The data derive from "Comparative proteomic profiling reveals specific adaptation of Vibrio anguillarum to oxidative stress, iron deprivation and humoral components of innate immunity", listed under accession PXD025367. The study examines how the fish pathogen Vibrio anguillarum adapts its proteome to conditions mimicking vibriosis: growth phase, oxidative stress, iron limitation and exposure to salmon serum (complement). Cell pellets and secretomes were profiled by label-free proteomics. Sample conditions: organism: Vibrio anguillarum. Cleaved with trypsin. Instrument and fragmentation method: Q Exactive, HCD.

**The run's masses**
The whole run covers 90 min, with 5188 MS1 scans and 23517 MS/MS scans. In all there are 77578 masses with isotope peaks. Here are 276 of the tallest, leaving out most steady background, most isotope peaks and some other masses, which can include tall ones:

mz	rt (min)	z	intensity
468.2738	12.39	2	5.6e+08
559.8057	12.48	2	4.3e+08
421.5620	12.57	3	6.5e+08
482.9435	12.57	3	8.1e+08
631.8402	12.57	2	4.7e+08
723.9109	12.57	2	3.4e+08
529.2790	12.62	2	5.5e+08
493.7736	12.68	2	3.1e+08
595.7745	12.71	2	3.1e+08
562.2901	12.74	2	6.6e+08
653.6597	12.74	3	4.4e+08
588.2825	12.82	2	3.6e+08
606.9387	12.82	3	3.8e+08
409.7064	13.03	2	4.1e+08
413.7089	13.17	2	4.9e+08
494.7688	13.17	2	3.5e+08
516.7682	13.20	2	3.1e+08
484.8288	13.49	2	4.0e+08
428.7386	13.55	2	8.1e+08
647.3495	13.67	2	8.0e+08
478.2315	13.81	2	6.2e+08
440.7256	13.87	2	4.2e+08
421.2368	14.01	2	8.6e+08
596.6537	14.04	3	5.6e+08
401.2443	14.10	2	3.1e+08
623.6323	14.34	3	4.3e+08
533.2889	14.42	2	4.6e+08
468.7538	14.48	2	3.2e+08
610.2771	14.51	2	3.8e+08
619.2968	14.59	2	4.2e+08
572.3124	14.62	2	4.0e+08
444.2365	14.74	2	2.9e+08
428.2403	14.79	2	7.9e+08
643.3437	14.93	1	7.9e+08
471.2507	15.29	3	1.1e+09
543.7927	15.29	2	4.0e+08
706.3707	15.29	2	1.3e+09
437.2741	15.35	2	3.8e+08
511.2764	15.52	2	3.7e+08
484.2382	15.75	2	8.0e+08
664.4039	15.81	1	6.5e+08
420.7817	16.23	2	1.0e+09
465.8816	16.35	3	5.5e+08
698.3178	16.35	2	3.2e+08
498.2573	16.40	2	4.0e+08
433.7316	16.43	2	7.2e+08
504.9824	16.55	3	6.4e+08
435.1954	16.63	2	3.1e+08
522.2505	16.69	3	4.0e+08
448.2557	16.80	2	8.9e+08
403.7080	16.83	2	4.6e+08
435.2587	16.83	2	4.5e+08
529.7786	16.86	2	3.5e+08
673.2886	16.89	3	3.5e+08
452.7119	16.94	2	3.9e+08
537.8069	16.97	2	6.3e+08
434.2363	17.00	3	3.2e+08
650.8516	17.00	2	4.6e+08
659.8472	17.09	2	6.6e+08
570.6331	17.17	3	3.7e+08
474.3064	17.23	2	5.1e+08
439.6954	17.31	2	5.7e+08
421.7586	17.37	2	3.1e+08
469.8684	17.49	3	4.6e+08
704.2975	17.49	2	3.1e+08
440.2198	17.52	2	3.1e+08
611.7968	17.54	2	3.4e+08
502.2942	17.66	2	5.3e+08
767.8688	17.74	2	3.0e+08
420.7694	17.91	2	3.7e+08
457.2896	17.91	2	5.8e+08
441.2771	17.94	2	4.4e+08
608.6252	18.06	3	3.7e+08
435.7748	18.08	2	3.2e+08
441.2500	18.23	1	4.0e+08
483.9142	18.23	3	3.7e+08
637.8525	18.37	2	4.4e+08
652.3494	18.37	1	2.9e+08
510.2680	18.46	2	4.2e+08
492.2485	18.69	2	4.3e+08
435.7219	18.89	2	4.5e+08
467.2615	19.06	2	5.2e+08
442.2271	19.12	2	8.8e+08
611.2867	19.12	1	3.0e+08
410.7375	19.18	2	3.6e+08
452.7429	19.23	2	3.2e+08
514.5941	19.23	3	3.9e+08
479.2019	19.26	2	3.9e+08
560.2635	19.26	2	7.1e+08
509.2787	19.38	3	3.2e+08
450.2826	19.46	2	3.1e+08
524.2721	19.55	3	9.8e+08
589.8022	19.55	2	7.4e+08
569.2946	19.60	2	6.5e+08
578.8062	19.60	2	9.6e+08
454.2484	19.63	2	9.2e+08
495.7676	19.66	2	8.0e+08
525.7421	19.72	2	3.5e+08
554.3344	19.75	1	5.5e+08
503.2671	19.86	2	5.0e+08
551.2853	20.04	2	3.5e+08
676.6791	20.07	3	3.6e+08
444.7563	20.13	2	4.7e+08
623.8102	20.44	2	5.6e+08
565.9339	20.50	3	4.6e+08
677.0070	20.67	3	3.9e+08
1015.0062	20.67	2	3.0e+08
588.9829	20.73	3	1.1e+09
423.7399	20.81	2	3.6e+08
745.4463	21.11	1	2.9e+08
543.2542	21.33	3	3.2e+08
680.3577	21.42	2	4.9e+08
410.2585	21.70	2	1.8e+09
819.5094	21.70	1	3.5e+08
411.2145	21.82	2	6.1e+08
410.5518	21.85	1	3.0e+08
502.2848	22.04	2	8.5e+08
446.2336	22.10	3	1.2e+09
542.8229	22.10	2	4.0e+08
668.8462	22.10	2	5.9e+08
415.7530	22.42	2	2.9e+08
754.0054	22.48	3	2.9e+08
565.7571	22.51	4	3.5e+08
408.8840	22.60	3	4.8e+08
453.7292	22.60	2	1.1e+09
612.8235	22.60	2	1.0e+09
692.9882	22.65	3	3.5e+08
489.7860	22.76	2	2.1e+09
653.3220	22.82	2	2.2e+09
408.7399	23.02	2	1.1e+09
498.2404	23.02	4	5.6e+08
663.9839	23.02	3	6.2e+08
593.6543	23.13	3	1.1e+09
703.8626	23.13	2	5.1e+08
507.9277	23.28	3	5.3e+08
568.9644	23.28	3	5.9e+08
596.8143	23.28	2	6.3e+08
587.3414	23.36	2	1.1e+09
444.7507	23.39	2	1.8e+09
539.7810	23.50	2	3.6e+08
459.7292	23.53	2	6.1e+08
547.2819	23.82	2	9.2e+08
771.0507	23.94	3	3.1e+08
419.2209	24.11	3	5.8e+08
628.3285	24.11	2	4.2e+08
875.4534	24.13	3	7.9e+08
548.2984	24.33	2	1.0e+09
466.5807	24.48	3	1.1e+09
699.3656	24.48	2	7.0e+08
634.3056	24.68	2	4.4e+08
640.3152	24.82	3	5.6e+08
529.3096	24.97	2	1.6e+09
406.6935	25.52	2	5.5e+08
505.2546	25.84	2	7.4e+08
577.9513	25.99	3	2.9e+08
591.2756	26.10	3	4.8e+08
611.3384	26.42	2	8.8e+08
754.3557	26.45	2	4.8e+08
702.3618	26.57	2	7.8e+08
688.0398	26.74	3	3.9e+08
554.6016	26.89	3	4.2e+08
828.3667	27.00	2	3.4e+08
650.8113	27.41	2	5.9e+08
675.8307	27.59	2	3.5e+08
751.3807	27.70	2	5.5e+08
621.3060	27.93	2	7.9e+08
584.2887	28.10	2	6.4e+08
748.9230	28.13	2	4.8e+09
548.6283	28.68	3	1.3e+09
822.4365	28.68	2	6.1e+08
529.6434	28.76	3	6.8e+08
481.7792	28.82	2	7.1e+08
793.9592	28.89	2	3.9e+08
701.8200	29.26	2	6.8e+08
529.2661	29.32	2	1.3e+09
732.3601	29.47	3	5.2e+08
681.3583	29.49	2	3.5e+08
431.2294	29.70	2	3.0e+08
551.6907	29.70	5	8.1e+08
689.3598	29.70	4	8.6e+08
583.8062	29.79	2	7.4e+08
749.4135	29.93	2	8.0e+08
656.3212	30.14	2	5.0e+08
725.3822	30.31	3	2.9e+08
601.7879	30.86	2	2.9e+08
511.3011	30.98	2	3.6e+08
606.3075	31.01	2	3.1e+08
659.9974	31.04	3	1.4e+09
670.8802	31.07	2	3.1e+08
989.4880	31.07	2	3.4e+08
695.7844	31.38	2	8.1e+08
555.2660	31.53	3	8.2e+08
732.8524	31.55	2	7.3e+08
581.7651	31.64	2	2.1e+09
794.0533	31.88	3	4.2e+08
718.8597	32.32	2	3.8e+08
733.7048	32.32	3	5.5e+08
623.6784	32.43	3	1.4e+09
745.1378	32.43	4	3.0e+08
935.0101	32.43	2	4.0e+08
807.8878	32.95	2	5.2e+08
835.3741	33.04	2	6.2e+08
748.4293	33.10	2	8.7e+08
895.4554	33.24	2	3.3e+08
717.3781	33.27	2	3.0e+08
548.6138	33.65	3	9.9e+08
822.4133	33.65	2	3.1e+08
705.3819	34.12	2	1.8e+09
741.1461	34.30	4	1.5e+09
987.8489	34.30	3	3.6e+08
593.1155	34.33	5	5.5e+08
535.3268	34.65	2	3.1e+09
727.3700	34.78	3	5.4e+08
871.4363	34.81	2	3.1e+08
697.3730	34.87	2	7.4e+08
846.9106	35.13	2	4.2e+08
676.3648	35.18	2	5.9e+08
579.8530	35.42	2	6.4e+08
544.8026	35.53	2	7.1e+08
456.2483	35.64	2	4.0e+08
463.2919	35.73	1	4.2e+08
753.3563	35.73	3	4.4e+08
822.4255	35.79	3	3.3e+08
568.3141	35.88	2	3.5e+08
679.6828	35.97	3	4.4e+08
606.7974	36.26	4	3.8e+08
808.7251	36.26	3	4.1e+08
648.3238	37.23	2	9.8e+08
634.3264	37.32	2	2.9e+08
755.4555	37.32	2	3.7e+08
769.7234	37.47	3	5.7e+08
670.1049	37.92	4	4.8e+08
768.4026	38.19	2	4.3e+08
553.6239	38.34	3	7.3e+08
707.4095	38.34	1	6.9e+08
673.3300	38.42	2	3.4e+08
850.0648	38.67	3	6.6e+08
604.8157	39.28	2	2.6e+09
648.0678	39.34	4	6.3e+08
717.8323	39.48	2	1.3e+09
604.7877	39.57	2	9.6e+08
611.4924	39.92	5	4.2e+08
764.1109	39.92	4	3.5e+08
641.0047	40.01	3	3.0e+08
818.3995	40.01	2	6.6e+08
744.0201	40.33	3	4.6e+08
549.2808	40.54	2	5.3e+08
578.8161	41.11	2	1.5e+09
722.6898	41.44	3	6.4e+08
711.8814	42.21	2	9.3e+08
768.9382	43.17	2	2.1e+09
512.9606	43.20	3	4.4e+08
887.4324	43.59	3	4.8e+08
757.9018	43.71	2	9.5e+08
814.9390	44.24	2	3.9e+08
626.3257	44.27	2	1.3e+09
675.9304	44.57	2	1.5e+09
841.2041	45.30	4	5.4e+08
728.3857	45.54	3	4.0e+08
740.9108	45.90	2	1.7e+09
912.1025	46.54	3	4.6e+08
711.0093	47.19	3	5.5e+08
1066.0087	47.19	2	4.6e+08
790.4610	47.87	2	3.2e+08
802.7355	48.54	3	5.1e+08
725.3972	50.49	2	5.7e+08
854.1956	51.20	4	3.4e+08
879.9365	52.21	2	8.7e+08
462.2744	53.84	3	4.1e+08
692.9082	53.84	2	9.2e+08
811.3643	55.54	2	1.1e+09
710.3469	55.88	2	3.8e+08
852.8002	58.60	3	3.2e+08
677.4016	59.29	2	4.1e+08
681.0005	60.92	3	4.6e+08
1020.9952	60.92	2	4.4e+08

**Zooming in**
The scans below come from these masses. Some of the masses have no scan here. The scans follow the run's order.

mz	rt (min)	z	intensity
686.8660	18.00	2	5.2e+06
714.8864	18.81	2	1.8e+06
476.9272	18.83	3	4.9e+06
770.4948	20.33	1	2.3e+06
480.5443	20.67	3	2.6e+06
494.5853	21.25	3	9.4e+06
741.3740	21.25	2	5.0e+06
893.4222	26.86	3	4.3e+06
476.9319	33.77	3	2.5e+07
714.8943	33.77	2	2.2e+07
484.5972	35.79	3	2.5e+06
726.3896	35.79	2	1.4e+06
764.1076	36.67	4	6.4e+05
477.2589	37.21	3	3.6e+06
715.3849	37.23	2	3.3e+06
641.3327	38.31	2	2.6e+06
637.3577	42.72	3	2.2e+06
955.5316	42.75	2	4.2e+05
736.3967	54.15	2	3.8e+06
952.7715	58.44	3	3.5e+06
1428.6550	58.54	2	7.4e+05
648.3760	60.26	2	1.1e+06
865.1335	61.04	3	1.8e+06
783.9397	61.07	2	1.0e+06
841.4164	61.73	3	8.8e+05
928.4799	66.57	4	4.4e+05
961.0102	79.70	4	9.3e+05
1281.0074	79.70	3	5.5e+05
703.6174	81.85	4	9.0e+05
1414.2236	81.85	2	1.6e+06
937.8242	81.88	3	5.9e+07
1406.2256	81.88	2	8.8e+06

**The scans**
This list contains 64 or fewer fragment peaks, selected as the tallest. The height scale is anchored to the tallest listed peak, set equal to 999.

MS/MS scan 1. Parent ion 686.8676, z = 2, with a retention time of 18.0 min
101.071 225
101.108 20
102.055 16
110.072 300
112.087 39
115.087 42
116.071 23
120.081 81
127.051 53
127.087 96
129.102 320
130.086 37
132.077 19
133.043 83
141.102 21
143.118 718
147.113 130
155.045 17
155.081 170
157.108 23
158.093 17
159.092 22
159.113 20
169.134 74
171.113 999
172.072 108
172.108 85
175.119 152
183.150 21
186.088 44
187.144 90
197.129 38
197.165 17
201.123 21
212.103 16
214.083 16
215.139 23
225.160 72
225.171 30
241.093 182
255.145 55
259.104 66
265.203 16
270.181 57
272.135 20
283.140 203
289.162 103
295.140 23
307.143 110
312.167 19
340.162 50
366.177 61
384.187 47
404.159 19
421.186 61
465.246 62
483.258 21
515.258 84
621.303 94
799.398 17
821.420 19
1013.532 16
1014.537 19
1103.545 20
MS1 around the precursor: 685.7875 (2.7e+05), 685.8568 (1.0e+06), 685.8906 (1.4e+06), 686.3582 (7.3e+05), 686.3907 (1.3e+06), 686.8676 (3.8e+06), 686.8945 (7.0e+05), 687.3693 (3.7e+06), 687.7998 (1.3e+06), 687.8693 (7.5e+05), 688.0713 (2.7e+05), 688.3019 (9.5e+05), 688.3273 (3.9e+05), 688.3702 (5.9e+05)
Assignment: AVVPGQTVSLNC[Carbamidomethyl]K
Estimated confidence: 99%
Matched peaks: 147.113 y1, 307.143 y2, 421.186 y3, 621.303 y5, 821.420 y7, 1103.545 y10, 171.113 b2, 270.181 b3, 129.102 y1-H2O, 130.086 y1-NH3, 404.159 y3-NH3, 143.118 a2, 283.140 internal-PGQ, 384.187 internal-PGQT, 483.258 internal-PGQTV, 101.071 imm. Q, 101.108 imm. K, 133.043 imm. C(cam)

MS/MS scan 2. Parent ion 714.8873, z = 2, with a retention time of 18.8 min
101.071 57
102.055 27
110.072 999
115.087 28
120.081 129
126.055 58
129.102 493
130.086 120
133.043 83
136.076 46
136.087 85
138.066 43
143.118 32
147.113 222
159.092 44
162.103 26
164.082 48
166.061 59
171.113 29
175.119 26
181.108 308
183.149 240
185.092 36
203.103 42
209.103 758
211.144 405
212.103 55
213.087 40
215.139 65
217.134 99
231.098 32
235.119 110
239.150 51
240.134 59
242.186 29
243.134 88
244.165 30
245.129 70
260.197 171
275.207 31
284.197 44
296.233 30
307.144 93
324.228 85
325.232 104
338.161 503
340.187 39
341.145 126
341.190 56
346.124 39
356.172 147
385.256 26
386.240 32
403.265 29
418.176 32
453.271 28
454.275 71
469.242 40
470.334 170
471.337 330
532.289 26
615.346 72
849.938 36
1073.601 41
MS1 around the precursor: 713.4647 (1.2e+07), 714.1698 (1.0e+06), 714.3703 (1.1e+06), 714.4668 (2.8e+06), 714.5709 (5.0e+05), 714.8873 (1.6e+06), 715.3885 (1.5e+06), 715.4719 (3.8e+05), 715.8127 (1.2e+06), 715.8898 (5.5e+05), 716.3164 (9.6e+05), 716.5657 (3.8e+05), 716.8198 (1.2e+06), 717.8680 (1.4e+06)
Assignment: HAFPFLTPDQKK
Estimated confidence: 99%
Matched peaks: 147.113 y1, 275.207 y2, 403.265 y3, 615.346 y5, 1073.601 y9, 209.103 b2, 356.172 b3, 129.102 y1-H2O, 130.086 y1-NH3, 385.256 y3-H2O, 386.240 y3-NH3, 338.161 b3-H2O, 181.108 a2, 185.092 internal-PD-CO, 213.087 internal-PD, 215.139 internal-LT, 217.134 internal-FP-CO, 245.129 internal-FP, 341.145 internal-PDQ, 469.242 internal-PDQK, 101.071 imm. Q, 110.072 imm. H, 120.081 imm. F

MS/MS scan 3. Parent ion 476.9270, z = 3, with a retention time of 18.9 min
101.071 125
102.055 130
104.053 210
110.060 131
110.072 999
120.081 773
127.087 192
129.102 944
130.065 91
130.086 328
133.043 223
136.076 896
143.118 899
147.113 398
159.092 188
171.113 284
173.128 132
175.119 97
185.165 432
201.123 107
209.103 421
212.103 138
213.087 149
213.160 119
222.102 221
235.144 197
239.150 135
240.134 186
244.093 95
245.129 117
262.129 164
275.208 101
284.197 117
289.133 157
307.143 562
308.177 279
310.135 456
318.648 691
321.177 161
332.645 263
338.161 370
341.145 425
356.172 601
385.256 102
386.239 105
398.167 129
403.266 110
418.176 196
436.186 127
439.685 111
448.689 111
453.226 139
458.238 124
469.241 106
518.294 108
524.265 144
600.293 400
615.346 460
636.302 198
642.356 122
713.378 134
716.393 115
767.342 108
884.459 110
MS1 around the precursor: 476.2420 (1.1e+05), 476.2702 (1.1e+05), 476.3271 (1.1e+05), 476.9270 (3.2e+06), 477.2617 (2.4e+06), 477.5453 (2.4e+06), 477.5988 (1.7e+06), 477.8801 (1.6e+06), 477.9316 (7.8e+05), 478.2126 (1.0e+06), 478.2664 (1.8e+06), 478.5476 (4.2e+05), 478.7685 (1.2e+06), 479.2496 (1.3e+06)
Same neutral mass as scan 2, in a different charge state and at about the same time. Recurring here: that scan's b2, b3, y1, y2, y3 and y5.
Assignment: HAFPFLTPDQKK
Estimated confidence: 99%
Matched peaks: 147.113 y1, 275.208 y2, 403.266 y3, 518.294 y4, 615.346 y5, 308.177 y5(2+), 716.393 y6, 209.103 b2, 356.172 b3, 453.226 b4, 600.293 b5, 713.378 b6, 129.102 y1-H2O, 130.086 y1-NH3, 385.256 y3-H2O, 386.239 y3-NH3, 338.161 b3-H2O, 341.145 internal-PDQ, 469.241 internal-PDQK, 101.071 imm. Q, 110.072 imm. H, 120.081 imm. F

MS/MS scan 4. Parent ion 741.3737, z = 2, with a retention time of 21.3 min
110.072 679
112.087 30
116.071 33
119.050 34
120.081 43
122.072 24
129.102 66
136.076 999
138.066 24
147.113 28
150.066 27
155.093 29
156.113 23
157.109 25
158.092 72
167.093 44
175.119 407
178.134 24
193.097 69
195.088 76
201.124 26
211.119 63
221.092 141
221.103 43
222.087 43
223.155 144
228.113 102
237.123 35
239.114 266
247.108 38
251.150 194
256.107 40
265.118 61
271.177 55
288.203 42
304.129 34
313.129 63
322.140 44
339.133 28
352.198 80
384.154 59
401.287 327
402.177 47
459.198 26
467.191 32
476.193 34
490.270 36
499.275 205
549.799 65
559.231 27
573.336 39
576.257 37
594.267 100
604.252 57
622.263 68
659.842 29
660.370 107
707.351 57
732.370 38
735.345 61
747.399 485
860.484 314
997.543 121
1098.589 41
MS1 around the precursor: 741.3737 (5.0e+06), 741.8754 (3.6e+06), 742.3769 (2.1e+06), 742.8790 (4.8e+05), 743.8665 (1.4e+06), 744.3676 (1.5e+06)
Assignment: YGYTHLSSGDLLR
Estimated confidence: 99%
Matched peaks: 175.119 y1, 288.203 y2, 401.287 y3, 573.336 y5, 660.370 y6, 747.399 y7, 860.484 y8, 997.543 y9, 499.275 y9(2+), 1098.589 y10, 549.799 y10(2+), 659.842 y12(2+), 221.092 b2, 384.154 b3, 622.263 b5, 735.345 b6, 157.109 y1-H2O, 158.092 y1-NH3, 271.177 y2-NH3, 490.270 y9-H2O(2+), 467.191 b4-H2O, 604.252 b5-H2O, 193.097 a2, 594.267 a5, 707.351 a6, 732.370 prec-H2O(2+), 201.124 internal-LS, 211.119 internal-TH-CO, 221.103 internal-TH-H2O, 223.155 internal-HL-CO, 237.123 internal-YT-CO, 239.114 internal-TH, 247.108 internal-YT-H2O, 251.150 internal-HL, 265.118 internal-YT, 304.129 internal-GYT-H2O, 322.140 internal-GYT, 352.198 internal-THL, 402.177 internal-YTH, 459.198 internal-GYTH, 110.072 imm. H, 112.087 imm. R-NH3, 136.076 imm. Y

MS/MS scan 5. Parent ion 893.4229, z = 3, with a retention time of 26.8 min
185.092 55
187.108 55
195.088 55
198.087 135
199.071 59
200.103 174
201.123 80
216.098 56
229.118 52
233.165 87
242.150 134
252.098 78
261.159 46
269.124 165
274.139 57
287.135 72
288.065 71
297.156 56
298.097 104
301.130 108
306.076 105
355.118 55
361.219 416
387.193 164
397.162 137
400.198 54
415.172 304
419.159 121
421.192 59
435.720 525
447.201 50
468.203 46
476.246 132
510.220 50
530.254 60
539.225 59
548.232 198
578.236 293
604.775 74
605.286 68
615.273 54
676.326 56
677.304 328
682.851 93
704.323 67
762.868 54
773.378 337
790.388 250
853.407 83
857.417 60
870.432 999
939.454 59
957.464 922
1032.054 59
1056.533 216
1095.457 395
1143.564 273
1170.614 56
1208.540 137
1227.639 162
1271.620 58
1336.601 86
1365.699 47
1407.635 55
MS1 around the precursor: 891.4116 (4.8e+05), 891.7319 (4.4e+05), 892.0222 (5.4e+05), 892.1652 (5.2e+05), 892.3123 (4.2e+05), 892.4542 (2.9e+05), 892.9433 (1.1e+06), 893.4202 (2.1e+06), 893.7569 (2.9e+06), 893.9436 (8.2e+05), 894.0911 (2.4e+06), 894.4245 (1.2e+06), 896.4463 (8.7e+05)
Assignment: NYHYVICSDLQAQSVSPPAEDSVR
Estimated confidence: 99%
Matched peaks: 361.219 y3, 476.246 y4, 605.286 y5, 676.326 y6, 773.378 y7, 387.193 y7(2+), 870.432 y8, 435.720 y8(2+), 957.464 y9, 1056.533 y10, 1143.564 y11, 1271.620 y12, 415.172 b3, 578.236 b4, 677.304 b5, 790.388 b6, 447.201 b7(2+), 1095.457 b9, 548.232 b9(2+), 1208.540 b10, 604.775 b10(2+), 1336.601 b11, 1407.635 b12, 704.323 b12(2+), 853.407 y8-NH3, 939.454 y9-H2O, 397.162 b3-H2O, 539.225 b9-H2O(2+), 185.092 internal-SP, 187.108 internal-SV, 198.087 internal-QS-H2O, 200.103 internal-QA, 201.123 internal-DL-CO, 216.098 internal-QS, 229.118 internal-DL, 242.150 internal-LQ, 269.124 internal-AQS-H2O, 274.139 internal-SVS, 287.135 internal-AQS, 288.065 internal-CSD-H2O, 301.130 internal-YH, 306.076 internal-CSD, 400.198 internal-HYV, 419.159 internal-ICSD, 510.220 internal-PPAED

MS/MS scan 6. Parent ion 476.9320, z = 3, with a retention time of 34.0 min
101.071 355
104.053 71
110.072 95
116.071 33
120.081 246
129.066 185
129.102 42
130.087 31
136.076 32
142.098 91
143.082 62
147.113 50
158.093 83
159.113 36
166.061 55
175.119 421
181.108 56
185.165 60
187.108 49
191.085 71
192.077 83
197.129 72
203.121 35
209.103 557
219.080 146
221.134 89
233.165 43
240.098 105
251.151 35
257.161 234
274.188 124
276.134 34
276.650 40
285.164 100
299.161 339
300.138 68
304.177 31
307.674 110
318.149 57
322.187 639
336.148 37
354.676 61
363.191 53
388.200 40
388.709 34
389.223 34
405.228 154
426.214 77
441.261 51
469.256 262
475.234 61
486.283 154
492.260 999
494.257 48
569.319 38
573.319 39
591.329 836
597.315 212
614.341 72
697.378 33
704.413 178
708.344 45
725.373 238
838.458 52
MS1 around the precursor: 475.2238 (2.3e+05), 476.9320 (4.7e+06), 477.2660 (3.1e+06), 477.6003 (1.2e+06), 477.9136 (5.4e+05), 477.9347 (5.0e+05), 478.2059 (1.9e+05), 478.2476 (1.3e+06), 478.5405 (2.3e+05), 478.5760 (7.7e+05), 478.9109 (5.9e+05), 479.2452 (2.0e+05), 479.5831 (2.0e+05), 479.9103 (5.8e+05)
Assignment: AHLFQQLVSMVR
Estimated confidence: 99%
Matched peaks: 175.119 y1, 274.188 y2, 405.228 y3, 492.260 y4, 591.329 y5, 704.413 y6, 209.103 b2, 322.187 b3, 469.256 b4, 597.315 b5, 299.161 b5(2+), 725.373 b6, 363.191 b6(2+), 838.458 b7, 158.093 y1-NH3, 257.161 y2-NH3, 388.200 y3-NH3, 475.234 y4-NH3, 573.319 y5-H2O, 304.177 b3-H2O, 708.344 b6-NH3, 354.676 b6-NH3(2+), 181.108 a2, 441.261 a4, 569.319 a5, 697.378 a6, 159.113 internal-VS-CO, 187.108 internal-VS, 191.085 internal-SM-CO, 219.080 internal-SM, 251.151 internal-HL, 276.134 internal-FQ, 300.138 internal-VSM-H2O, 318.149 internal-VSM, 101.071 imm. Q, 104.053 imm. M, 110.072 imm. H, 120.081 imm. F

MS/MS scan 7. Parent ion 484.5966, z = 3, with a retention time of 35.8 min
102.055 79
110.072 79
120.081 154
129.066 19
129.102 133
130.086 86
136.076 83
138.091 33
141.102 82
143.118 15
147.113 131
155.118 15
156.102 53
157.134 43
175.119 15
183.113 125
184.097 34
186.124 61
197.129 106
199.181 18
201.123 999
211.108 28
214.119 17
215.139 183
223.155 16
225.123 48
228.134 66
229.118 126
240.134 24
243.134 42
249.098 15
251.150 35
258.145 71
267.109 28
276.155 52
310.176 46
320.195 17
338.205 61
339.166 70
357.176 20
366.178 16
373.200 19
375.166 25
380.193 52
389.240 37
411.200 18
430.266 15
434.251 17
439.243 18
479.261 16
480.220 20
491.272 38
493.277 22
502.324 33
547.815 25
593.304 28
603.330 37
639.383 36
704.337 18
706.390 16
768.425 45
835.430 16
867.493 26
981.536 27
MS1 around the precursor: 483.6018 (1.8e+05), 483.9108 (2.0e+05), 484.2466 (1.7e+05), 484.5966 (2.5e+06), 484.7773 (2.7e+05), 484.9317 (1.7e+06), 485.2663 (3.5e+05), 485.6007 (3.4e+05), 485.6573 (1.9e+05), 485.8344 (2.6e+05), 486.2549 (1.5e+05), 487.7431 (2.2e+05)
Assignment: DLELNVEHLIEK
Estimated confidence: 99%
Matched peaks: 147.113 y1, 276.155 y2, 389.240 y3, 502.324 y4, 639.383 y5, 320.195 y5(2+), 768.425 y6, 867.493 y7, 434.251 y7(2+), 981.536 y8, 491.272 y8(2+), 547.815 y9(2+), 229.118 b2, 129.102 y1-H2O, 130.086 y1-NH3, 258.145 y2-H2O, 603.330 y10-H2O(2+), 211.108 b2-H2O, 201.123 a2, 186.124 internal-NV-CO, 214.119 internal-NV, 215.139 internal-LE-CO, 223.155 internal-HL-CO, 225.123 internal-LE-H2O, 228.134 internal-LN, 243.134 internal-LE, 249.098 internal-EH-H2O, 251.150 internal-HL, 267.109 internal-EH, 339.166 internal-ELN-H2O, 357.176 internal-ELN, 366.178 internal-VEH, 380.193 internal-EHL, 479.261 internal-VEHL, 480.220 internal-NVEH, 493.277 internal-EHLI, 102.055 imm. E, 110.072 imm. H

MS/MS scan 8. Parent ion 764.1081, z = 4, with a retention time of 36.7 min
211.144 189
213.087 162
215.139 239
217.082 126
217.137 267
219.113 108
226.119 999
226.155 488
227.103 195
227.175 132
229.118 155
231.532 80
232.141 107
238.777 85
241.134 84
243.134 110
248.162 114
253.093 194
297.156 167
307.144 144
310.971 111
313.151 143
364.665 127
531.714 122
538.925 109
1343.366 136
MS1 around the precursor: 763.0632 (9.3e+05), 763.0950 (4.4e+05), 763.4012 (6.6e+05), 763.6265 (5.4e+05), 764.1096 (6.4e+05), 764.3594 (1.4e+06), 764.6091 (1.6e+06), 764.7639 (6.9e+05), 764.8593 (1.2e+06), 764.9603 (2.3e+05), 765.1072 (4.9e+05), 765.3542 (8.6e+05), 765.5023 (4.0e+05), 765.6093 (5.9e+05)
Assignment: unknown

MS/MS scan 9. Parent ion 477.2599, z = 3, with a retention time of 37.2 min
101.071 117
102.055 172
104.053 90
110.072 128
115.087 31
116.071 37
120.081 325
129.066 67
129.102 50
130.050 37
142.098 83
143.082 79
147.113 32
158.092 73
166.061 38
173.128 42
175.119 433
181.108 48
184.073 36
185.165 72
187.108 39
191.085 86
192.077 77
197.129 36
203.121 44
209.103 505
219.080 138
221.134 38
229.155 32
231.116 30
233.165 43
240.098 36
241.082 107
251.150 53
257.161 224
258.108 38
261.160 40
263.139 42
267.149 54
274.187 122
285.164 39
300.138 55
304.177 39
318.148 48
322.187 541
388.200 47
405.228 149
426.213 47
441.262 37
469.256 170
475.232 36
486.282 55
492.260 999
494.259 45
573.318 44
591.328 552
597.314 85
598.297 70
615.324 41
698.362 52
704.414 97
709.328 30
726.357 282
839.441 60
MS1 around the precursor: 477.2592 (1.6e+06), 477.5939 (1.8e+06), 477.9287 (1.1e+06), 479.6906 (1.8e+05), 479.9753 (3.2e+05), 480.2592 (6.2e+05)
Compared with scan 6, the neutral mass is about 0.98 Da heavier. Recurring here: that scan's b4, b5, y1, y2, y3, y4, y5 and y6. Moved by the same mass: that scan's b6 to 726.357, b7 to 839.441.
Assignment: AHLFQQ[Deamidated]LVSMVR
Estimated confidence: 50%
Lower-ranked matches: AHLFQ[Deamidated]QLVSMVR [50%]
Matched peaks under the best match: 175.119 y1, 274.187 y2, 405.228 y3, 492.260 y4, 591.328 y5, 704.414 y6, 209.103 b2, 322.187 b3, 469.256 b4, 597.314 b5, 726.357 b6, 839.441 b7, 158.092 y1-NH3, 257.161 y2-NH3, 388.200 y3-NH3, 475.232 y4-NH3, 573.318 y5-H2O, 304.177 b3-H2O, 709.328 b6-NH3, 181.108 a2, 441.262 a4, 698.362 a6, 187.108 internal-VS, 191.085 internal-SM-CO, 203.121 internal-MV-CO, 219.080 internal-SM, 231.116 internal-MV, 233.165 internal-LF-CO, 251.150 internal-HL, 258.108 internal-QQ[Deamidated], 261.160 internal-LF, 300.138 internal-VSM-H2O, 318.148 internal-VSM, 101.071 imm. Q, 104.053 imm. M, 110.072 imm. H, 120.081 imm. F

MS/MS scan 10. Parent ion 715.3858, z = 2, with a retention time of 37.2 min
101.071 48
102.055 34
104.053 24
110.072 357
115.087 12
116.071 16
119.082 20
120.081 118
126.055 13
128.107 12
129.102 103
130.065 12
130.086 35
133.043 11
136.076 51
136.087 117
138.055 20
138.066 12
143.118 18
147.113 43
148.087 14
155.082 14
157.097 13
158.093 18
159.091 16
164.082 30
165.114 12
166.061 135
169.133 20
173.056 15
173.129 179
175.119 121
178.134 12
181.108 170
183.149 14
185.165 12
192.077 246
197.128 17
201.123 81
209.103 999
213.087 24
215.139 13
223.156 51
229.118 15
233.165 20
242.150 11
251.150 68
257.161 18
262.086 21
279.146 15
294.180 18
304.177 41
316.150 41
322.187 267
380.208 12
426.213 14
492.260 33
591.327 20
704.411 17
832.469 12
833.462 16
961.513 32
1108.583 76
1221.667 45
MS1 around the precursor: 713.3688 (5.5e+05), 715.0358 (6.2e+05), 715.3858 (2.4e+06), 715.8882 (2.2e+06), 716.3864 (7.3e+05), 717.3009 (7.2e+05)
Against scan 6, the neutral mass is about 0.98 Da heavier. The peaks in common include that scan's b2, b3, y1, y4, y5 and y6.
Assignment: AHLFQ[Deamidated]QLVSMVR
Estimated confidence: 70%
Lower-ranked matches: AHLFQQ[Deamidated]LVSMVR [30%]
Matched peaks under the best match: 175.119 y1, 492.260 y4, 591.327 y5, 704.411 y6, 832.469 y7, 961.513 y8, 1108.583 y9, 1221.667 y10, 209.103 b2, 322.187 b3, 158.093 y1-NH3, 257.161 y2-NH3, 304.177 b3-H2O, 181.108 a2, 223.156 internal-HL-CO, 242.150 internal-QL, 251.150 internal-HL, 101.071 imm. Q, 104.053 imm. M, 110.072 imm. H, 120.081 imm. F

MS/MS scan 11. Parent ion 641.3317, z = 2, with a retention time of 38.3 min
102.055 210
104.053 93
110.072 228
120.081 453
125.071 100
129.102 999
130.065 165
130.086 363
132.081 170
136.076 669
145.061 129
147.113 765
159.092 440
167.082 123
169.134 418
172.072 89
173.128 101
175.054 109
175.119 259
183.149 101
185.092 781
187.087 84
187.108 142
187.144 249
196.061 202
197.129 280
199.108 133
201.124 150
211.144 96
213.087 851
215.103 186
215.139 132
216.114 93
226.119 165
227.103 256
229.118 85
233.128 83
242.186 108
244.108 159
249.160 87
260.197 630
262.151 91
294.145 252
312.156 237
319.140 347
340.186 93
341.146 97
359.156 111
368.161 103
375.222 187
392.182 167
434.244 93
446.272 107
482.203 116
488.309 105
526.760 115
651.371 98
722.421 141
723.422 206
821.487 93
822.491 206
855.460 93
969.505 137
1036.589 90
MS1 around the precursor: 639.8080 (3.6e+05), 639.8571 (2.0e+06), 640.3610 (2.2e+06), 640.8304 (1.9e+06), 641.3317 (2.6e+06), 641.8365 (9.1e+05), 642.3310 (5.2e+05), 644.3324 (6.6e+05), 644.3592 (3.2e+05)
Assignment: DPVNGFYIDIK with an M+1 precursor
Estimated confidence: 99%
Matched peaks: 147.113 y1, 260.197 y2, 375.222 y3, 488.309 y4, 651.371 y5, 855.460 y7, 969.505 y8, 213.087 b2, 312.156 b3, 129.102 y1-H2O, 130.086 y1-NH3, 242.186 y2-H2O, 294.145 b3-H2O, 185.092 a2, 319.140 internal-NGF, 368.161 internal-GFY, 392.182 internal-YID, 482.203 internal-NGFY, 120.081 imm. F, 136.076 imm. Y

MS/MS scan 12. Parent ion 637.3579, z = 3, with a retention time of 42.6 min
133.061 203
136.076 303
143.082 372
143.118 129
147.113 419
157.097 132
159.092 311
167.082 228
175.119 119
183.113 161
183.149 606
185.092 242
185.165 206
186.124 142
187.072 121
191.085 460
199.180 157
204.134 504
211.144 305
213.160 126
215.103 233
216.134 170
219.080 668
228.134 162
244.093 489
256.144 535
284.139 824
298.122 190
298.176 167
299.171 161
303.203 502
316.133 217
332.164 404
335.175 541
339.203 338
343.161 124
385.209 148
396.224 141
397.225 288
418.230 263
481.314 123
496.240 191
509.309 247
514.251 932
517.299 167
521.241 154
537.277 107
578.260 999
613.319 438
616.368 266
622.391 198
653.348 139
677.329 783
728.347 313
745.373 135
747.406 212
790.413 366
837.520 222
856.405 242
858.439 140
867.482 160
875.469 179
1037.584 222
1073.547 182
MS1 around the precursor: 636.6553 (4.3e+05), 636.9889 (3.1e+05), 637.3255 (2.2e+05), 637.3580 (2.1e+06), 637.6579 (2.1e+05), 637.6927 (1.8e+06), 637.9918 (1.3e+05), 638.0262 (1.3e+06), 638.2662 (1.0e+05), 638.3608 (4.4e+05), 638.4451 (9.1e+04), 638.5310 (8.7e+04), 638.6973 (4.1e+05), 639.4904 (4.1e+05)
Assignment: SKPIQGLLPWLVGGEMGK
Estimated confidence: 99%
Matched peaks: 147.113 y1, 204.134 y2, 335.175 y3, 521.241 y5, 578.260 y6, 677.329 y7, 790.413 y8, 1073.547 y10, 537.277 y10(2+), 216.134 b2, 157.097 b3(2+), 837.520 b8, 186.124 y2-H2O, 244.093 internal-GGE, 299.171 internal-IQG, 339.203 internal-PIQ, 343.161 internal-VGGE, 396.224 internal-PIQG, 397.225 internal-LPW, 509.309 internal-PIQGL, 622.391 internal-PIQGLL, 159.092 imm. W

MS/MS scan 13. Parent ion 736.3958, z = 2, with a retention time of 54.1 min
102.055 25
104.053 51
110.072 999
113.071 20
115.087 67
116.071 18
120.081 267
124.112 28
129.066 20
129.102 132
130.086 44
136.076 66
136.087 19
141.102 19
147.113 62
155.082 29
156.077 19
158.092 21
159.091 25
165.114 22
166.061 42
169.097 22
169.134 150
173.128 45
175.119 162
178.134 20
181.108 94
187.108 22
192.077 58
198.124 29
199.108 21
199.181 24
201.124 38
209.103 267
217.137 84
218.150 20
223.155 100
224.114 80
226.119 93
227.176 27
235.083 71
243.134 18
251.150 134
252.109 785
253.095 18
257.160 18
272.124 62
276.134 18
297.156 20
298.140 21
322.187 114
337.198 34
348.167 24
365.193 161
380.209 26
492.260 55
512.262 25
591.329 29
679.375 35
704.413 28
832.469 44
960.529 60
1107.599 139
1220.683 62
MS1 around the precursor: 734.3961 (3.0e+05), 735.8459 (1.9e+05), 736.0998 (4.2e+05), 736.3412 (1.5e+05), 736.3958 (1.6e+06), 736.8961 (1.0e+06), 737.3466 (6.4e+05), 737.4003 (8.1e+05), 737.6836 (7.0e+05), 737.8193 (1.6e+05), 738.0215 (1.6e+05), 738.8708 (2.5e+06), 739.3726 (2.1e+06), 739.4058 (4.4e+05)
Against scan 6, the neutral mass is about 43.00 Da heavier. Recurring here: scan 6's y1, y4, y5 and y6. Shifted by that mass: scan 6's b2 to 252.109, b3 to 365.193, b4 to 512.262.
Assignment: [Carbamyl]-AHLFQQLVSMVR
Estimated confidence: 85%
Lower-ranked matches: something else [15%]
Matched peaks: 175.119 y1, 492.260 y4, 591.329 y5, 704.413 y6, 832.469 y7, 960.529 y8, 1107.599 y9, 1220.683 y10, 679.375 y11(2+), 252.109 b2, 365.193 b3, 512.262 b4, 158.092 y1-NH3, 257.160 y2-NH3, 224.114 a2, 337.198 a3, 169.097 internal-VS-H2O, 187.108 internal-VS, 223.155 internal-HL-CO, 251.150 internal-HL, 276.134 internal-FQ, 104.053 imm. M, 110.072 imm. H, 120.081 imm. F

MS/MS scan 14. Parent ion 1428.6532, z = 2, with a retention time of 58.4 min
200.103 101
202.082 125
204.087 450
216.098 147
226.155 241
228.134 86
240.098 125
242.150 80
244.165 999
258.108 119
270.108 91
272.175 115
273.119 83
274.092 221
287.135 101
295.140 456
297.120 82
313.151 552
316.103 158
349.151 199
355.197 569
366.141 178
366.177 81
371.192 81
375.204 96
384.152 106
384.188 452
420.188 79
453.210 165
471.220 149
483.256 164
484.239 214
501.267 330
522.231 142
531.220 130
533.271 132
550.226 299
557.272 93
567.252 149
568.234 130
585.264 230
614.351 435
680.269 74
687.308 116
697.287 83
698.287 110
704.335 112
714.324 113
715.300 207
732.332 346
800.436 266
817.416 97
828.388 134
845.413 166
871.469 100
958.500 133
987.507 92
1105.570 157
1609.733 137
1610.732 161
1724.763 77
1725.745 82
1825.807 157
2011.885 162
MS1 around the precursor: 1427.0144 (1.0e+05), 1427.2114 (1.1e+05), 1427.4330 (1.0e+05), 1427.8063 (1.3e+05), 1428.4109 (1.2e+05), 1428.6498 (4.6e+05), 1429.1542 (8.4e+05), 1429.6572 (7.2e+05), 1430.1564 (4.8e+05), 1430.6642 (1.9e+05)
Assignment: PSQASNFLWTDGSNMDFSAWIQEPK
Estimated confidence: 95%
Matched peaks: 244.165 y2, 501.267 y4, 614.351 y5, 800.436 y6, 871.469 y7, 958.500 y8, 1105.570 y9, 1609.733 y14, 1724.763 y15, 1825.807 y16, 2011.885 y17, 313.151 b3, 384.188 b4, 471.220 b5, 585.264 b6, 732.332 b7, 845.413 b8, 226.155 y2-H2O, 355.197 y3-H2O, 483.256 y4-H2O, 484.239 y4-NH3, 295.140 b3-H2O, 366.177 b4-H2O, 453.210 b5-H2O, 567.252 b6-H2O, 568.234 b6-NH3, 714.324 b7-H2O, 715.300 b7-NH3, 828.388 b8-NH3, 557.272 a6, 704.335 a7, 817.416 a8, 200.103 internal-QA, 202.082 internal-SN, 216.098 internal-SQ, 240.098 internal-QE-H2O, 242.150 internal-IQ, 258.108 internal-QE, 273.119 internal-ASN, 287.135 internal-SQA, 349.151 internal-SNF, 371.192 internal-IQE, 375.204 internal-NFL, 420.188 internal-ASNF, 1610.732 y14+i

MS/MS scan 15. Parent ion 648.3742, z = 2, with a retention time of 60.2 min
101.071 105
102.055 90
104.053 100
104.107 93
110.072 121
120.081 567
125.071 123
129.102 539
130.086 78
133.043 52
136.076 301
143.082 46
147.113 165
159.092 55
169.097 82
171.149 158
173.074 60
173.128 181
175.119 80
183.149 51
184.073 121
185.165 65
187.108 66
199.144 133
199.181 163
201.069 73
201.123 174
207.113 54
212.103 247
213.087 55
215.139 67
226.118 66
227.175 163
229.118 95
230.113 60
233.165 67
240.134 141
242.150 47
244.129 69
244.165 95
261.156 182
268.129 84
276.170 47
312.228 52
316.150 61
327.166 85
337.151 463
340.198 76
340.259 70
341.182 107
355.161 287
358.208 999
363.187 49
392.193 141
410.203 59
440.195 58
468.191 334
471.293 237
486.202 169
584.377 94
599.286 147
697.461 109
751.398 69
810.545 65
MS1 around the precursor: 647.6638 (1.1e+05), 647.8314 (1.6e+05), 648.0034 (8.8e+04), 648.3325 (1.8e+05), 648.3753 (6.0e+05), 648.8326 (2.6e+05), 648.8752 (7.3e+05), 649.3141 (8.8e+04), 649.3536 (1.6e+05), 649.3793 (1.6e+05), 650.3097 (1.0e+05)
Assignment: [Gln->pyro-Glu]-QGVSMLILLPNK
Estimated confidence: 99%
Matched peaks: 147.113 y1, 261.156 y2, 358.208 y3, 471.293 y4, 584.377 y5, 697.461 y6, 810.545 y7, 268.129 b3, 355.161 b4, 486.202 b5, 599.286 b6, 129.102 y1-H2O, 130.086 y1-NH3, 244.129 y2-NH3, 340.198 y3-H2O, 341.182 y3-NH3, 337.151 b4-H2O, 468.191 b5-H2O, 240.134 a3, 327.166 a4, 169.097 internal-VS-H2O, 187.108 internal-VS, 199.181 internal-LI-CO, 212.103 internal-PN, 227.175 internal-LI, 340.259 internal-LIL, 101.071 imm. Q, 104.053 imm. M

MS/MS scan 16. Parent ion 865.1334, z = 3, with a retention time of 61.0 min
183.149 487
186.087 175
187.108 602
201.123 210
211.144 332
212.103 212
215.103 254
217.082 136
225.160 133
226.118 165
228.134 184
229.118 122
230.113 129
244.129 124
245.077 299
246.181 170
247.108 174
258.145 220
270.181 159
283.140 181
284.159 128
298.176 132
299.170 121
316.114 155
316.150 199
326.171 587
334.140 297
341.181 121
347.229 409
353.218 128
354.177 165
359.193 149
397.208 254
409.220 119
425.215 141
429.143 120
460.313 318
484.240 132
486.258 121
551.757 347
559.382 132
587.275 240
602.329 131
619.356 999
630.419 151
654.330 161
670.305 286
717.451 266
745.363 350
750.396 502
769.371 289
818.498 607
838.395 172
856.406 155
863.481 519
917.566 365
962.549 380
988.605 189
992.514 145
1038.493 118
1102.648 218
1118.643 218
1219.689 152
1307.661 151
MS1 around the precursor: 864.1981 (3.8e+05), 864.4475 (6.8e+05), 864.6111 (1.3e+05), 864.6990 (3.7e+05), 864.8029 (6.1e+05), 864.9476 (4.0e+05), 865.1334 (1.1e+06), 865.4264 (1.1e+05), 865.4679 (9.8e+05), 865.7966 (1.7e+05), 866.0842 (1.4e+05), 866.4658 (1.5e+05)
Assignment: SVPLDASGEVSYTALNAVTSAVLTVK with an M+1 precursor
Estimated confidence: 99%
Matched peaks: 246.181 y2, 347.229 y3, 460.313 y4, 559.382 y5, 630.419 y6, 717.451 y7, 818.498 y8, 917.566 y9, 988.605 y10, 1102.648 y11, 187.108 b2, 284.159 b3, 856.406 b9, 838.395 b9-H2O, 258.145 internal-SAV, 299.170 internal-ALN, 316.150 internal-EVS, 326.171 internal-PLD, 359.193 internal-AVTS, 397.208 internal-PLDA, 484.240 internal-PLDAS

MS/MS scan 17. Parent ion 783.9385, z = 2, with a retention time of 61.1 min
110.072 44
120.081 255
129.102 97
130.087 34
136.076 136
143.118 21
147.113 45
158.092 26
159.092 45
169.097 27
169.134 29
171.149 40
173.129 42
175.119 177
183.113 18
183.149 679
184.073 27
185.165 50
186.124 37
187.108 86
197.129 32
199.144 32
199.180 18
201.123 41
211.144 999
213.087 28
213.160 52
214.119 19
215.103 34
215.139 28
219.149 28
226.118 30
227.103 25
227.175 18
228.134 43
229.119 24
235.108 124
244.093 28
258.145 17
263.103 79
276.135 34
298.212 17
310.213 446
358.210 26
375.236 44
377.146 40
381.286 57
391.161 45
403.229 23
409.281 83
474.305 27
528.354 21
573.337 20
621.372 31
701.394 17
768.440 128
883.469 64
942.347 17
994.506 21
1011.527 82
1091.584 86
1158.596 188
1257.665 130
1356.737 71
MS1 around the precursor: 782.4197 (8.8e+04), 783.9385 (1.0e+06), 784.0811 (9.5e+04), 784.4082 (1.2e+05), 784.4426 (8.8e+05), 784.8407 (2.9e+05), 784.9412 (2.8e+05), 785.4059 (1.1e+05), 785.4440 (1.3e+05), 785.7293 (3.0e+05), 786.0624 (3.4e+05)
Assignment: PLVVFQDFFVSLR
Estimated confidence: 99%
Matched peaks: 175.119 y1, 375.236 y3, 474.305 y4, 621.372 y5, 768.440 y6, 883.469 y7, 1011.527 y8, 1158.596 y9, 1257.665 y10, 1356.737 y11, 211.144 b2, 310.213 b3, 409.281 b4, 158.092 y1-NH3, 358.210 y3-NH3, 994.506 y8-NH3, 183.149 a2, 381.286 a4, 169.097 internal-VS-H2O, 171.149 internal-VV-CO, 173.129 internal-SL-CO, 183.113 internal-SL-H2O, 185.165 internal-LV-CO, 187.108 internal-VS, 199.144 internal-VV, 201.123 internal-SL, 213.160 internal-LV, 235.108 internal-DF-CO, 244.093 internal-QD, 263.103 internal-DF, 276.135 internal-FQ, 391.161 internal-FQD, 120.081 imm. F

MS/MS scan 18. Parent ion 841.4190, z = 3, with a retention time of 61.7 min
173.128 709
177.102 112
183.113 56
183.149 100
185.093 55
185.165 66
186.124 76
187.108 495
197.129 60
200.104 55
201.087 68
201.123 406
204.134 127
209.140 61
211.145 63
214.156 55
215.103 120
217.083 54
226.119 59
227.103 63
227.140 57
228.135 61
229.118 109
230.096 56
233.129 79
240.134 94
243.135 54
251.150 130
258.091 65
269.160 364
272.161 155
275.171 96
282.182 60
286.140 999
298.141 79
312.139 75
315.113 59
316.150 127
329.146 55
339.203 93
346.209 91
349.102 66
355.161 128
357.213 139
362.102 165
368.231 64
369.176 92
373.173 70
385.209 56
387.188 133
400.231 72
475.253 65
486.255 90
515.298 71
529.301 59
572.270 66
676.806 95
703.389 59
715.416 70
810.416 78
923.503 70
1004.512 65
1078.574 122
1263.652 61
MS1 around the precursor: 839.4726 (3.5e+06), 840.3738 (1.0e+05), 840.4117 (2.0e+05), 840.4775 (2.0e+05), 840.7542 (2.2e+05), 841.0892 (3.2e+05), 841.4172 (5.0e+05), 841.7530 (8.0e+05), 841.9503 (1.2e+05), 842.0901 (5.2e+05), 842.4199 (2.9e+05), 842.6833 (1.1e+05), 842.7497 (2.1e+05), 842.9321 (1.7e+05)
Assignment: YPC[Carbamidomethyl]GMWILFHVLTVQAEEAAGK with an M+2 precursor
Estimated confidence: 35%
Lower-ranked matches: YPC[Carbamidomethyl]GMWILFHVLTVQ[Deamidated]AEEAAGK with an M+1 precursor [20%]; something else [45%]
Matched peaks under the best match: 204.134 y2, 275.171 y3, 346.209 y4, 475.253 y5, 186.124 y2-H2O, 187.108 y2-NH3, 233.129 a2

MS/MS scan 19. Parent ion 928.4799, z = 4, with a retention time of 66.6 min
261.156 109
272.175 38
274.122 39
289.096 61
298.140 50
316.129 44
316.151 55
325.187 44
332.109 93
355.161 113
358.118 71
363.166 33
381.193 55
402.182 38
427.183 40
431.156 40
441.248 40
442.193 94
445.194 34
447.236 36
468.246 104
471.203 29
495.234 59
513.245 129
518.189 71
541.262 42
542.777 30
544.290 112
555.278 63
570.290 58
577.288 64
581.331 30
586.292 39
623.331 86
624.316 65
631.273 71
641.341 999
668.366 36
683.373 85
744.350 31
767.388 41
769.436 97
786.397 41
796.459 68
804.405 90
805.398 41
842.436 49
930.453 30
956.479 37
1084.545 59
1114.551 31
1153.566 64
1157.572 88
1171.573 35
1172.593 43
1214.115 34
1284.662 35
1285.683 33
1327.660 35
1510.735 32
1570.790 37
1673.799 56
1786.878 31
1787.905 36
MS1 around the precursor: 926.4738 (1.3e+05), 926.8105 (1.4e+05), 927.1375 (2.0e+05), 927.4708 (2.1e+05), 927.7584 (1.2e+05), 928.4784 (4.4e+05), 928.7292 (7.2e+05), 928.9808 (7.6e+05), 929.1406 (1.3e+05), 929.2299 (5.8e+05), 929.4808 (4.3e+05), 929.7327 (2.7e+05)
Assignment: KSPQELLC[Carbamidomethyl]GASLISDEWILTAAHC[Carbamidomethyl]ILYPPWNK
Estimated confidence: 99%
Matched peaks: 261.156 y2, 447.236 y3, 544.290 y4, 641.341 y5, 804.405 y6, 1327.660 y10, 1570.790 y13, 842.436 y14(2+), 1157.572 y19(2+), 1214.115 y20(2+), 441.248 b4, 570.290 b5, 683.373 b6, 796.459 b7, 956.479 b8, 1084.545 b10, 542.777 b10(2+), 1171.573 b11, 586.292 b11(2+), 1284.662 b12, 624.316 y5-NH3, 1153.566 b11-H2O, 577.288 b11-H2O(2+), 274.122 internal-LC[Carbamidomethyl], 289.096 internal-C[Carbamidomethyl]GA, 298.140 internal-ISD-H2O, 316.129 internal-EW, 316.151 internal-ISD, 332.109 internal-SDE, 355.161 internal-PQE, 381.193 internal-PPW, 402.182 internal-LC[Carbamidomethyl]GA, 431.156 internal-DEW, 442.193 internal-SPQE, 445.194 internal-ISDE, 468.246 internal-PQEL, 495.234 internal-PPWN, 518.189 internal-SDEW, 581.331 internal-PQELL

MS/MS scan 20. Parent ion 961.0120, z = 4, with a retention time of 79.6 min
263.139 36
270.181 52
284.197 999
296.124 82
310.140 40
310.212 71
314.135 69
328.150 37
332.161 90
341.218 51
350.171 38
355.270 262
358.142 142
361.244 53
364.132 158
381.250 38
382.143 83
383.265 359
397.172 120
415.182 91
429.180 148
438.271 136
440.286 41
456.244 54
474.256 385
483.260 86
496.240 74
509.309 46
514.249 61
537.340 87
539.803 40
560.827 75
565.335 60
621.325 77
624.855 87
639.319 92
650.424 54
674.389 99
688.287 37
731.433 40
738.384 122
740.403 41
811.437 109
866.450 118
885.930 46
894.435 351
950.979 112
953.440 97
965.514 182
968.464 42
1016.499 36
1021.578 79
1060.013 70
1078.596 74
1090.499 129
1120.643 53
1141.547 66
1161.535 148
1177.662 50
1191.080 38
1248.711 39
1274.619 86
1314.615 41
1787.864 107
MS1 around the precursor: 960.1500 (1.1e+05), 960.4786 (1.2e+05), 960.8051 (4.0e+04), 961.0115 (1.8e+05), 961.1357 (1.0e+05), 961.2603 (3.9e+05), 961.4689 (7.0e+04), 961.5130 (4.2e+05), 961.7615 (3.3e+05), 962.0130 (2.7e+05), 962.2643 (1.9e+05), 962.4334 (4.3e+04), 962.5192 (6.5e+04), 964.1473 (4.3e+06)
Assignment: LAVVPEMAPLVQVLVYSMLPSETVIAHSMNFPTEK
Estimated confidence: 99%
Matched peaks: 474.256 y4, 621.325 y5, 953.440 y8, 1090.499 y9, 1161.535 y10, 1274.619 y11, 1787.864 y16, 894.435 y16(2+), 950.979 y17(2+), 1016.499 y18(2+), 1060.013 y19(2+), 1141.547 y20(2+), 1191.080 y21(2+), 284.197 b3, 383.265 b4, 740.403 b7, 811.437 b8, 1021.578 b10, 1120.643 b11, 1248.711 b12, 456.244 y4-H2O, 885.930 y16-NH3(2+), 355.270 a4, 263.139 internal-VY, 270.181 internal-AVV, 296.124 internal-PSE-H2O, 310.140 internal-PTE-H2O, 310.212 internal-PLV, 314.135 internal-PSE, 328.150 internal-PTE, 332.161 internal-SML, 341.218 internal-LVQ, 350.171 internal-VYS, 358.142 internal-PEM, 364.132 internal-YSM-H2O, 381.250 internal-APLV, 382.143 internal-YSM, 415.182 internal-PSET, 429.180 internal-PEMA, 438.271 internal-PLVQ, 440.286 internal-LVQV, 514.249 internal-PSETV, 537.340 internal-PLVQV, 639.319 internal-PEMAPL, 650.424 internal-PLVQVL

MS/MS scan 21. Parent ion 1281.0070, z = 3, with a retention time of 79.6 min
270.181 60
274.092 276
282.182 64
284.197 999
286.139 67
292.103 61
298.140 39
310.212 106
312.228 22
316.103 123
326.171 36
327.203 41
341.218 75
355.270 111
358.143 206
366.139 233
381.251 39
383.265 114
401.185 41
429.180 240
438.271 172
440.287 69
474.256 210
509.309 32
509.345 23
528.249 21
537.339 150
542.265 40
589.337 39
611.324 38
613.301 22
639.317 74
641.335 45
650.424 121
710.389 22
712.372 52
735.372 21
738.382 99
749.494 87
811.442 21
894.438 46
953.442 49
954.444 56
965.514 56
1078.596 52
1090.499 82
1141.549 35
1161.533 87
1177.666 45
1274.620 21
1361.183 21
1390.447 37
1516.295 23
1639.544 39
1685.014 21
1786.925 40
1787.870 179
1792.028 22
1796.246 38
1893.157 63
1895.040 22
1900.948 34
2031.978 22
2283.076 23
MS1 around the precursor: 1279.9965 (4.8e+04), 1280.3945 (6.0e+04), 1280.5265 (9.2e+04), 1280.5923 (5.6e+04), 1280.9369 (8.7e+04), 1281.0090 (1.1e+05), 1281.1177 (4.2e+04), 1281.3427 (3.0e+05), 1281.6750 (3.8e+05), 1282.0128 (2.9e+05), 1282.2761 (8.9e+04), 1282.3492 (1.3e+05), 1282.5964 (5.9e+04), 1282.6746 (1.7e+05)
Assignment: LAVVPEMAPVVQLLVYSMLPSETVIAHSMNFPTEK
Estimated confidence: 75%
Lower-ranked matches: LAVVPEMAPLVQVLVYSMLPSETVIAHSMNFPTEK [15%]
Matched peaks under the best match: 474.256 y4, 735.372 y6, 953.442 y8, 1090.499 y9, 1161.533 y10, 1274.620 y11, 1787.870 y16, 894.438 y16(2+), 1900.948 y17, 2031.978 y18, 1141.549 y20(2+), 284.197 b3, 383.265 b4, 811.442 b8, 1792.028 b17-H2O, 355.270 a4, 270.181 internal-AVV, 326.171 internal-VPE, 327.203 internal-VVQ, 341.218 internal-VQL, 358.143 internal-PEM, 429.180 internal-PEMA, 440.287 internal-VVQL, 537.339 internal-PVVQL, 650.424 internal-PVVQLL, 954.444 y8+i

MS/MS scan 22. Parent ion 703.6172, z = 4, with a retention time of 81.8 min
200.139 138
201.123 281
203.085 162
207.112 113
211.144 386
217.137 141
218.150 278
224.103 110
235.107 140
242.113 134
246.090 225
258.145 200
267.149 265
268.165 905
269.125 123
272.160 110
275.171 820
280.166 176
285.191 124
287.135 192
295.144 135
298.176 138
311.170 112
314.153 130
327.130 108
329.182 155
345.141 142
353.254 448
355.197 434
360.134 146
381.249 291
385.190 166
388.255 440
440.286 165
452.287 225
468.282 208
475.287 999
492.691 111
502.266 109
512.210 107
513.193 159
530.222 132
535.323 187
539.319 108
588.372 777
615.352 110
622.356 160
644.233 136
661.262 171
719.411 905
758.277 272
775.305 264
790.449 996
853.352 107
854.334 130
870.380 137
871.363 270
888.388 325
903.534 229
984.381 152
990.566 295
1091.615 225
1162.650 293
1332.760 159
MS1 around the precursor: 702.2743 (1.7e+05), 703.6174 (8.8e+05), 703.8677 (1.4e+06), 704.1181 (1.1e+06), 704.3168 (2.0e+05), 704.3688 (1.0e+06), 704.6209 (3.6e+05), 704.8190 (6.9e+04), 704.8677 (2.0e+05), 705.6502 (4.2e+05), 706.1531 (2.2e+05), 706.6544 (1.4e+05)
Assignment: ANTENMNIFFSPLGIATSLAMLSLGAK
Estimated confidence: 99%
Matched peaks: 218.150 y2, 275.171 y3, 388.255 y4, 475.287 y5, 588.372 y6, 719.411 y7, 790.449 y8, 903.534 y9, 990.566 y10, 1091.615 y11, 1162.650 y12, 1332.760 y14, 287.135 b3, 530.222 b5, 661.262 b6, 775.305 b7, 888.388 b8, 200.139 y2-H2O, 201.123 y2-NH3, 258.145 y3-NH3, 269.125 b3-H2O, 512.210 b5-H2O, 513.193 b5-NH3, 644.233 b6-NH3, 758.277 b7-NH3, 870.380 b8-H2O, 871.363 b8-NH3, 203.085 internal-AM, 207.112 internal-FS-CO, 211.144 internal-PL, 235.107 internal-FS, 246.090 internal-NM, 267.149 internal-FF-CO, 268.165 internal-PLG, 272.160 internal-SLA, 280.166 internal-SPL-H2O, 295.144 internal-FF, 298.176 internal-SPL, 327.130 internal-NTE-H2O, 329.182 internal-SLGA, 345.141 internal-NTE, 355.197 internal-SPLG, 360.134 internal-NMN, 381.249 internal-PLGI, 452.287 internal-PLGIA

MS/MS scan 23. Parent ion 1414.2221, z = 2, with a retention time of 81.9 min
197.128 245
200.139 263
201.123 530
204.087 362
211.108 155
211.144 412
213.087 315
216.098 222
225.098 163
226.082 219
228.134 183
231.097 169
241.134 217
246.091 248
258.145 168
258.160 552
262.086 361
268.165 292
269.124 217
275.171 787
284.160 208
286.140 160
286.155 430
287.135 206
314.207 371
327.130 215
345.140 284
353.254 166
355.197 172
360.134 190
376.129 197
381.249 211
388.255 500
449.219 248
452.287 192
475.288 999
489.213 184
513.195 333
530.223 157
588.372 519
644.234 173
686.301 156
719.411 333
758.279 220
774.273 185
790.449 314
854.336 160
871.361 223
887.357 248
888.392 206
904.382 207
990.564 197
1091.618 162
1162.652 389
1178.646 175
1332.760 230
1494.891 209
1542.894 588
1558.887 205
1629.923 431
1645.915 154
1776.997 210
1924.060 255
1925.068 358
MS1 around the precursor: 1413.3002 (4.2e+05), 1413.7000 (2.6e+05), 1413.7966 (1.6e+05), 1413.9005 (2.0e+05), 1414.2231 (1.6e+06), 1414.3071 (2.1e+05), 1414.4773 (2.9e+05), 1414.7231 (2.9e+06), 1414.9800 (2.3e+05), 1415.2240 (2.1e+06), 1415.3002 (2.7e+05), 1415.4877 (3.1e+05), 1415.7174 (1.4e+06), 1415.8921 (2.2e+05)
Compared with scan 22, this peptide measures about 15.99 Da heavier. The peaks in common include scan 22's y5, y6, y7, y8, y10, y11, y12 and y14. Moved by the same mass: that scan's b8 to 904.382.
Assignment: ANTENM[Oxidation]NIFFSPLGIATSLAMLSLGAK
Estimated confidence: 99%
Matched peaks: 275.171 y3, 388.255 y4, 475.288 y5, 588.372 y6, 719.411 y7, 790.449 y8, 990.564 y10, 1091.618 y11, 1162.652 y12, 1332.760 y14, 1542.894 y16, 1629.923 y17, 1776.997 y18, 1924.060 y19, 287.135 b3, 530.223 b5, 904.382 b8, 200.139 y2-H2O, 201.123 y2-NH3, 258.145 y3-NH3, 269.124 b3-H2O, 513.195 b5-NH3, 774.273 b7-NH3, 887.357 b8-NH3, 211.144 internal-PL, 213.087 internal-TE-H2O, 216.098 internal-NT, 228.134 internal-NI, 231.097 internal-TE, 262.086 internal-NM[Oxidation], 268.165 internal-PLG, 314.207 internal-LSL, 327.130 internal-NTE-H2O, 345.140 internal-NTE, 355.197 internal-SPLG, 376.129 internal-NM[Oxidation]N, 381.249 internal-PLGI, 452.287 internal-PLGIA, 489.213 internal-NM[Oxidation]NI, 1925.068 y19+i

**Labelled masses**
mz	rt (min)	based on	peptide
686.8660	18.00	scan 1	AVVPGQTVSLNC[Carbamidomethyl]K
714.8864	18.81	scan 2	HAFPFLTPDQKK
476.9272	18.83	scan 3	HAFPFLTPDQKK
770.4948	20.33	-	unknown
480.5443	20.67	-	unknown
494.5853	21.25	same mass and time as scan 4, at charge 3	YGYTHLSSGDLLR
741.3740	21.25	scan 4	YGYTHLSSGDLLR
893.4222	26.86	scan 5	NYHYVICSDLQAQSVSPPAEDSVR
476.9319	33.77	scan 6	AHLFQQLVSMVR
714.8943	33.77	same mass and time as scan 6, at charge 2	AHLFQQLVSMVR
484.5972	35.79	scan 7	DLELNVEHLIEK
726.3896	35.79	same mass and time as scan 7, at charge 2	DLELNVEHLIEK
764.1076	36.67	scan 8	unknown
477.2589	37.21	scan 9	AHLFQQ[Deamidated]LVSMVR (site uncertain)
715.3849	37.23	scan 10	AHLFQ[Deamidated]QLVSMVR (site uncertain)
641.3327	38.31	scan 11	DPVNGFYIDIK with an M+1 precursor
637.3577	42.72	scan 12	SKPIQGLLPWLVGGEMGK
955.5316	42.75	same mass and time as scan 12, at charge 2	SKPIQGLLPWLVGGEMGK
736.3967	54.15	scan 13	[Carbamyl]-AHLFQQLVSMVR
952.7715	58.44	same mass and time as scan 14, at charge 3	PSQASNFLWTDGSNMDFSAWIQEPK
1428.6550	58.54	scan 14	PSQASNFLWTDGSNMDFSAWIQEPK
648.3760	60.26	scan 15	[Gln->pyro-Glu]-QGVSMLILLPNK
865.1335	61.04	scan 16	SVPLDASGEVSYTALNAVTSAVLTVK with an M+1 precursor
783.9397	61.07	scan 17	PLVVFQDFFVSLR
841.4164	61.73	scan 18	YPC[Carbamidomethyl]GMWILFHVLTVQAEEAAGK with an M+2 precursor (only a guess)
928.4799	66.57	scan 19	KSPQELLC[Carbamidomethyl]GASLISDEWILTAAHC[Carbamidomethyl]ILYPPWNK
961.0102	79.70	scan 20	LAVVPEMAPLVQVLVYSMLPSETVIAHSMNFPTEK
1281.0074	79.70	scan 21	LAVVPEMAPVVQLLVYSMLPSETVIAHSMNFPTEK (uncertain)
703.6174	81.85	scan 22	ANTENMNIFFSPLGIATSLAMLSLGAK
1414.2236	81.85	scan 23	ANTENM[Oxidation]NIFFSPLGIATSLAMLSLGAK
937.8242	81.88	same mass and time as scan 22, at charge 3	ANTENMNIFFSPLGIATSLAMLSLGAK
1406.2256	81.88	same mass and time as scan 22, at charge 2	ANTENMNIFFSPLGIATSLAMLSLGAK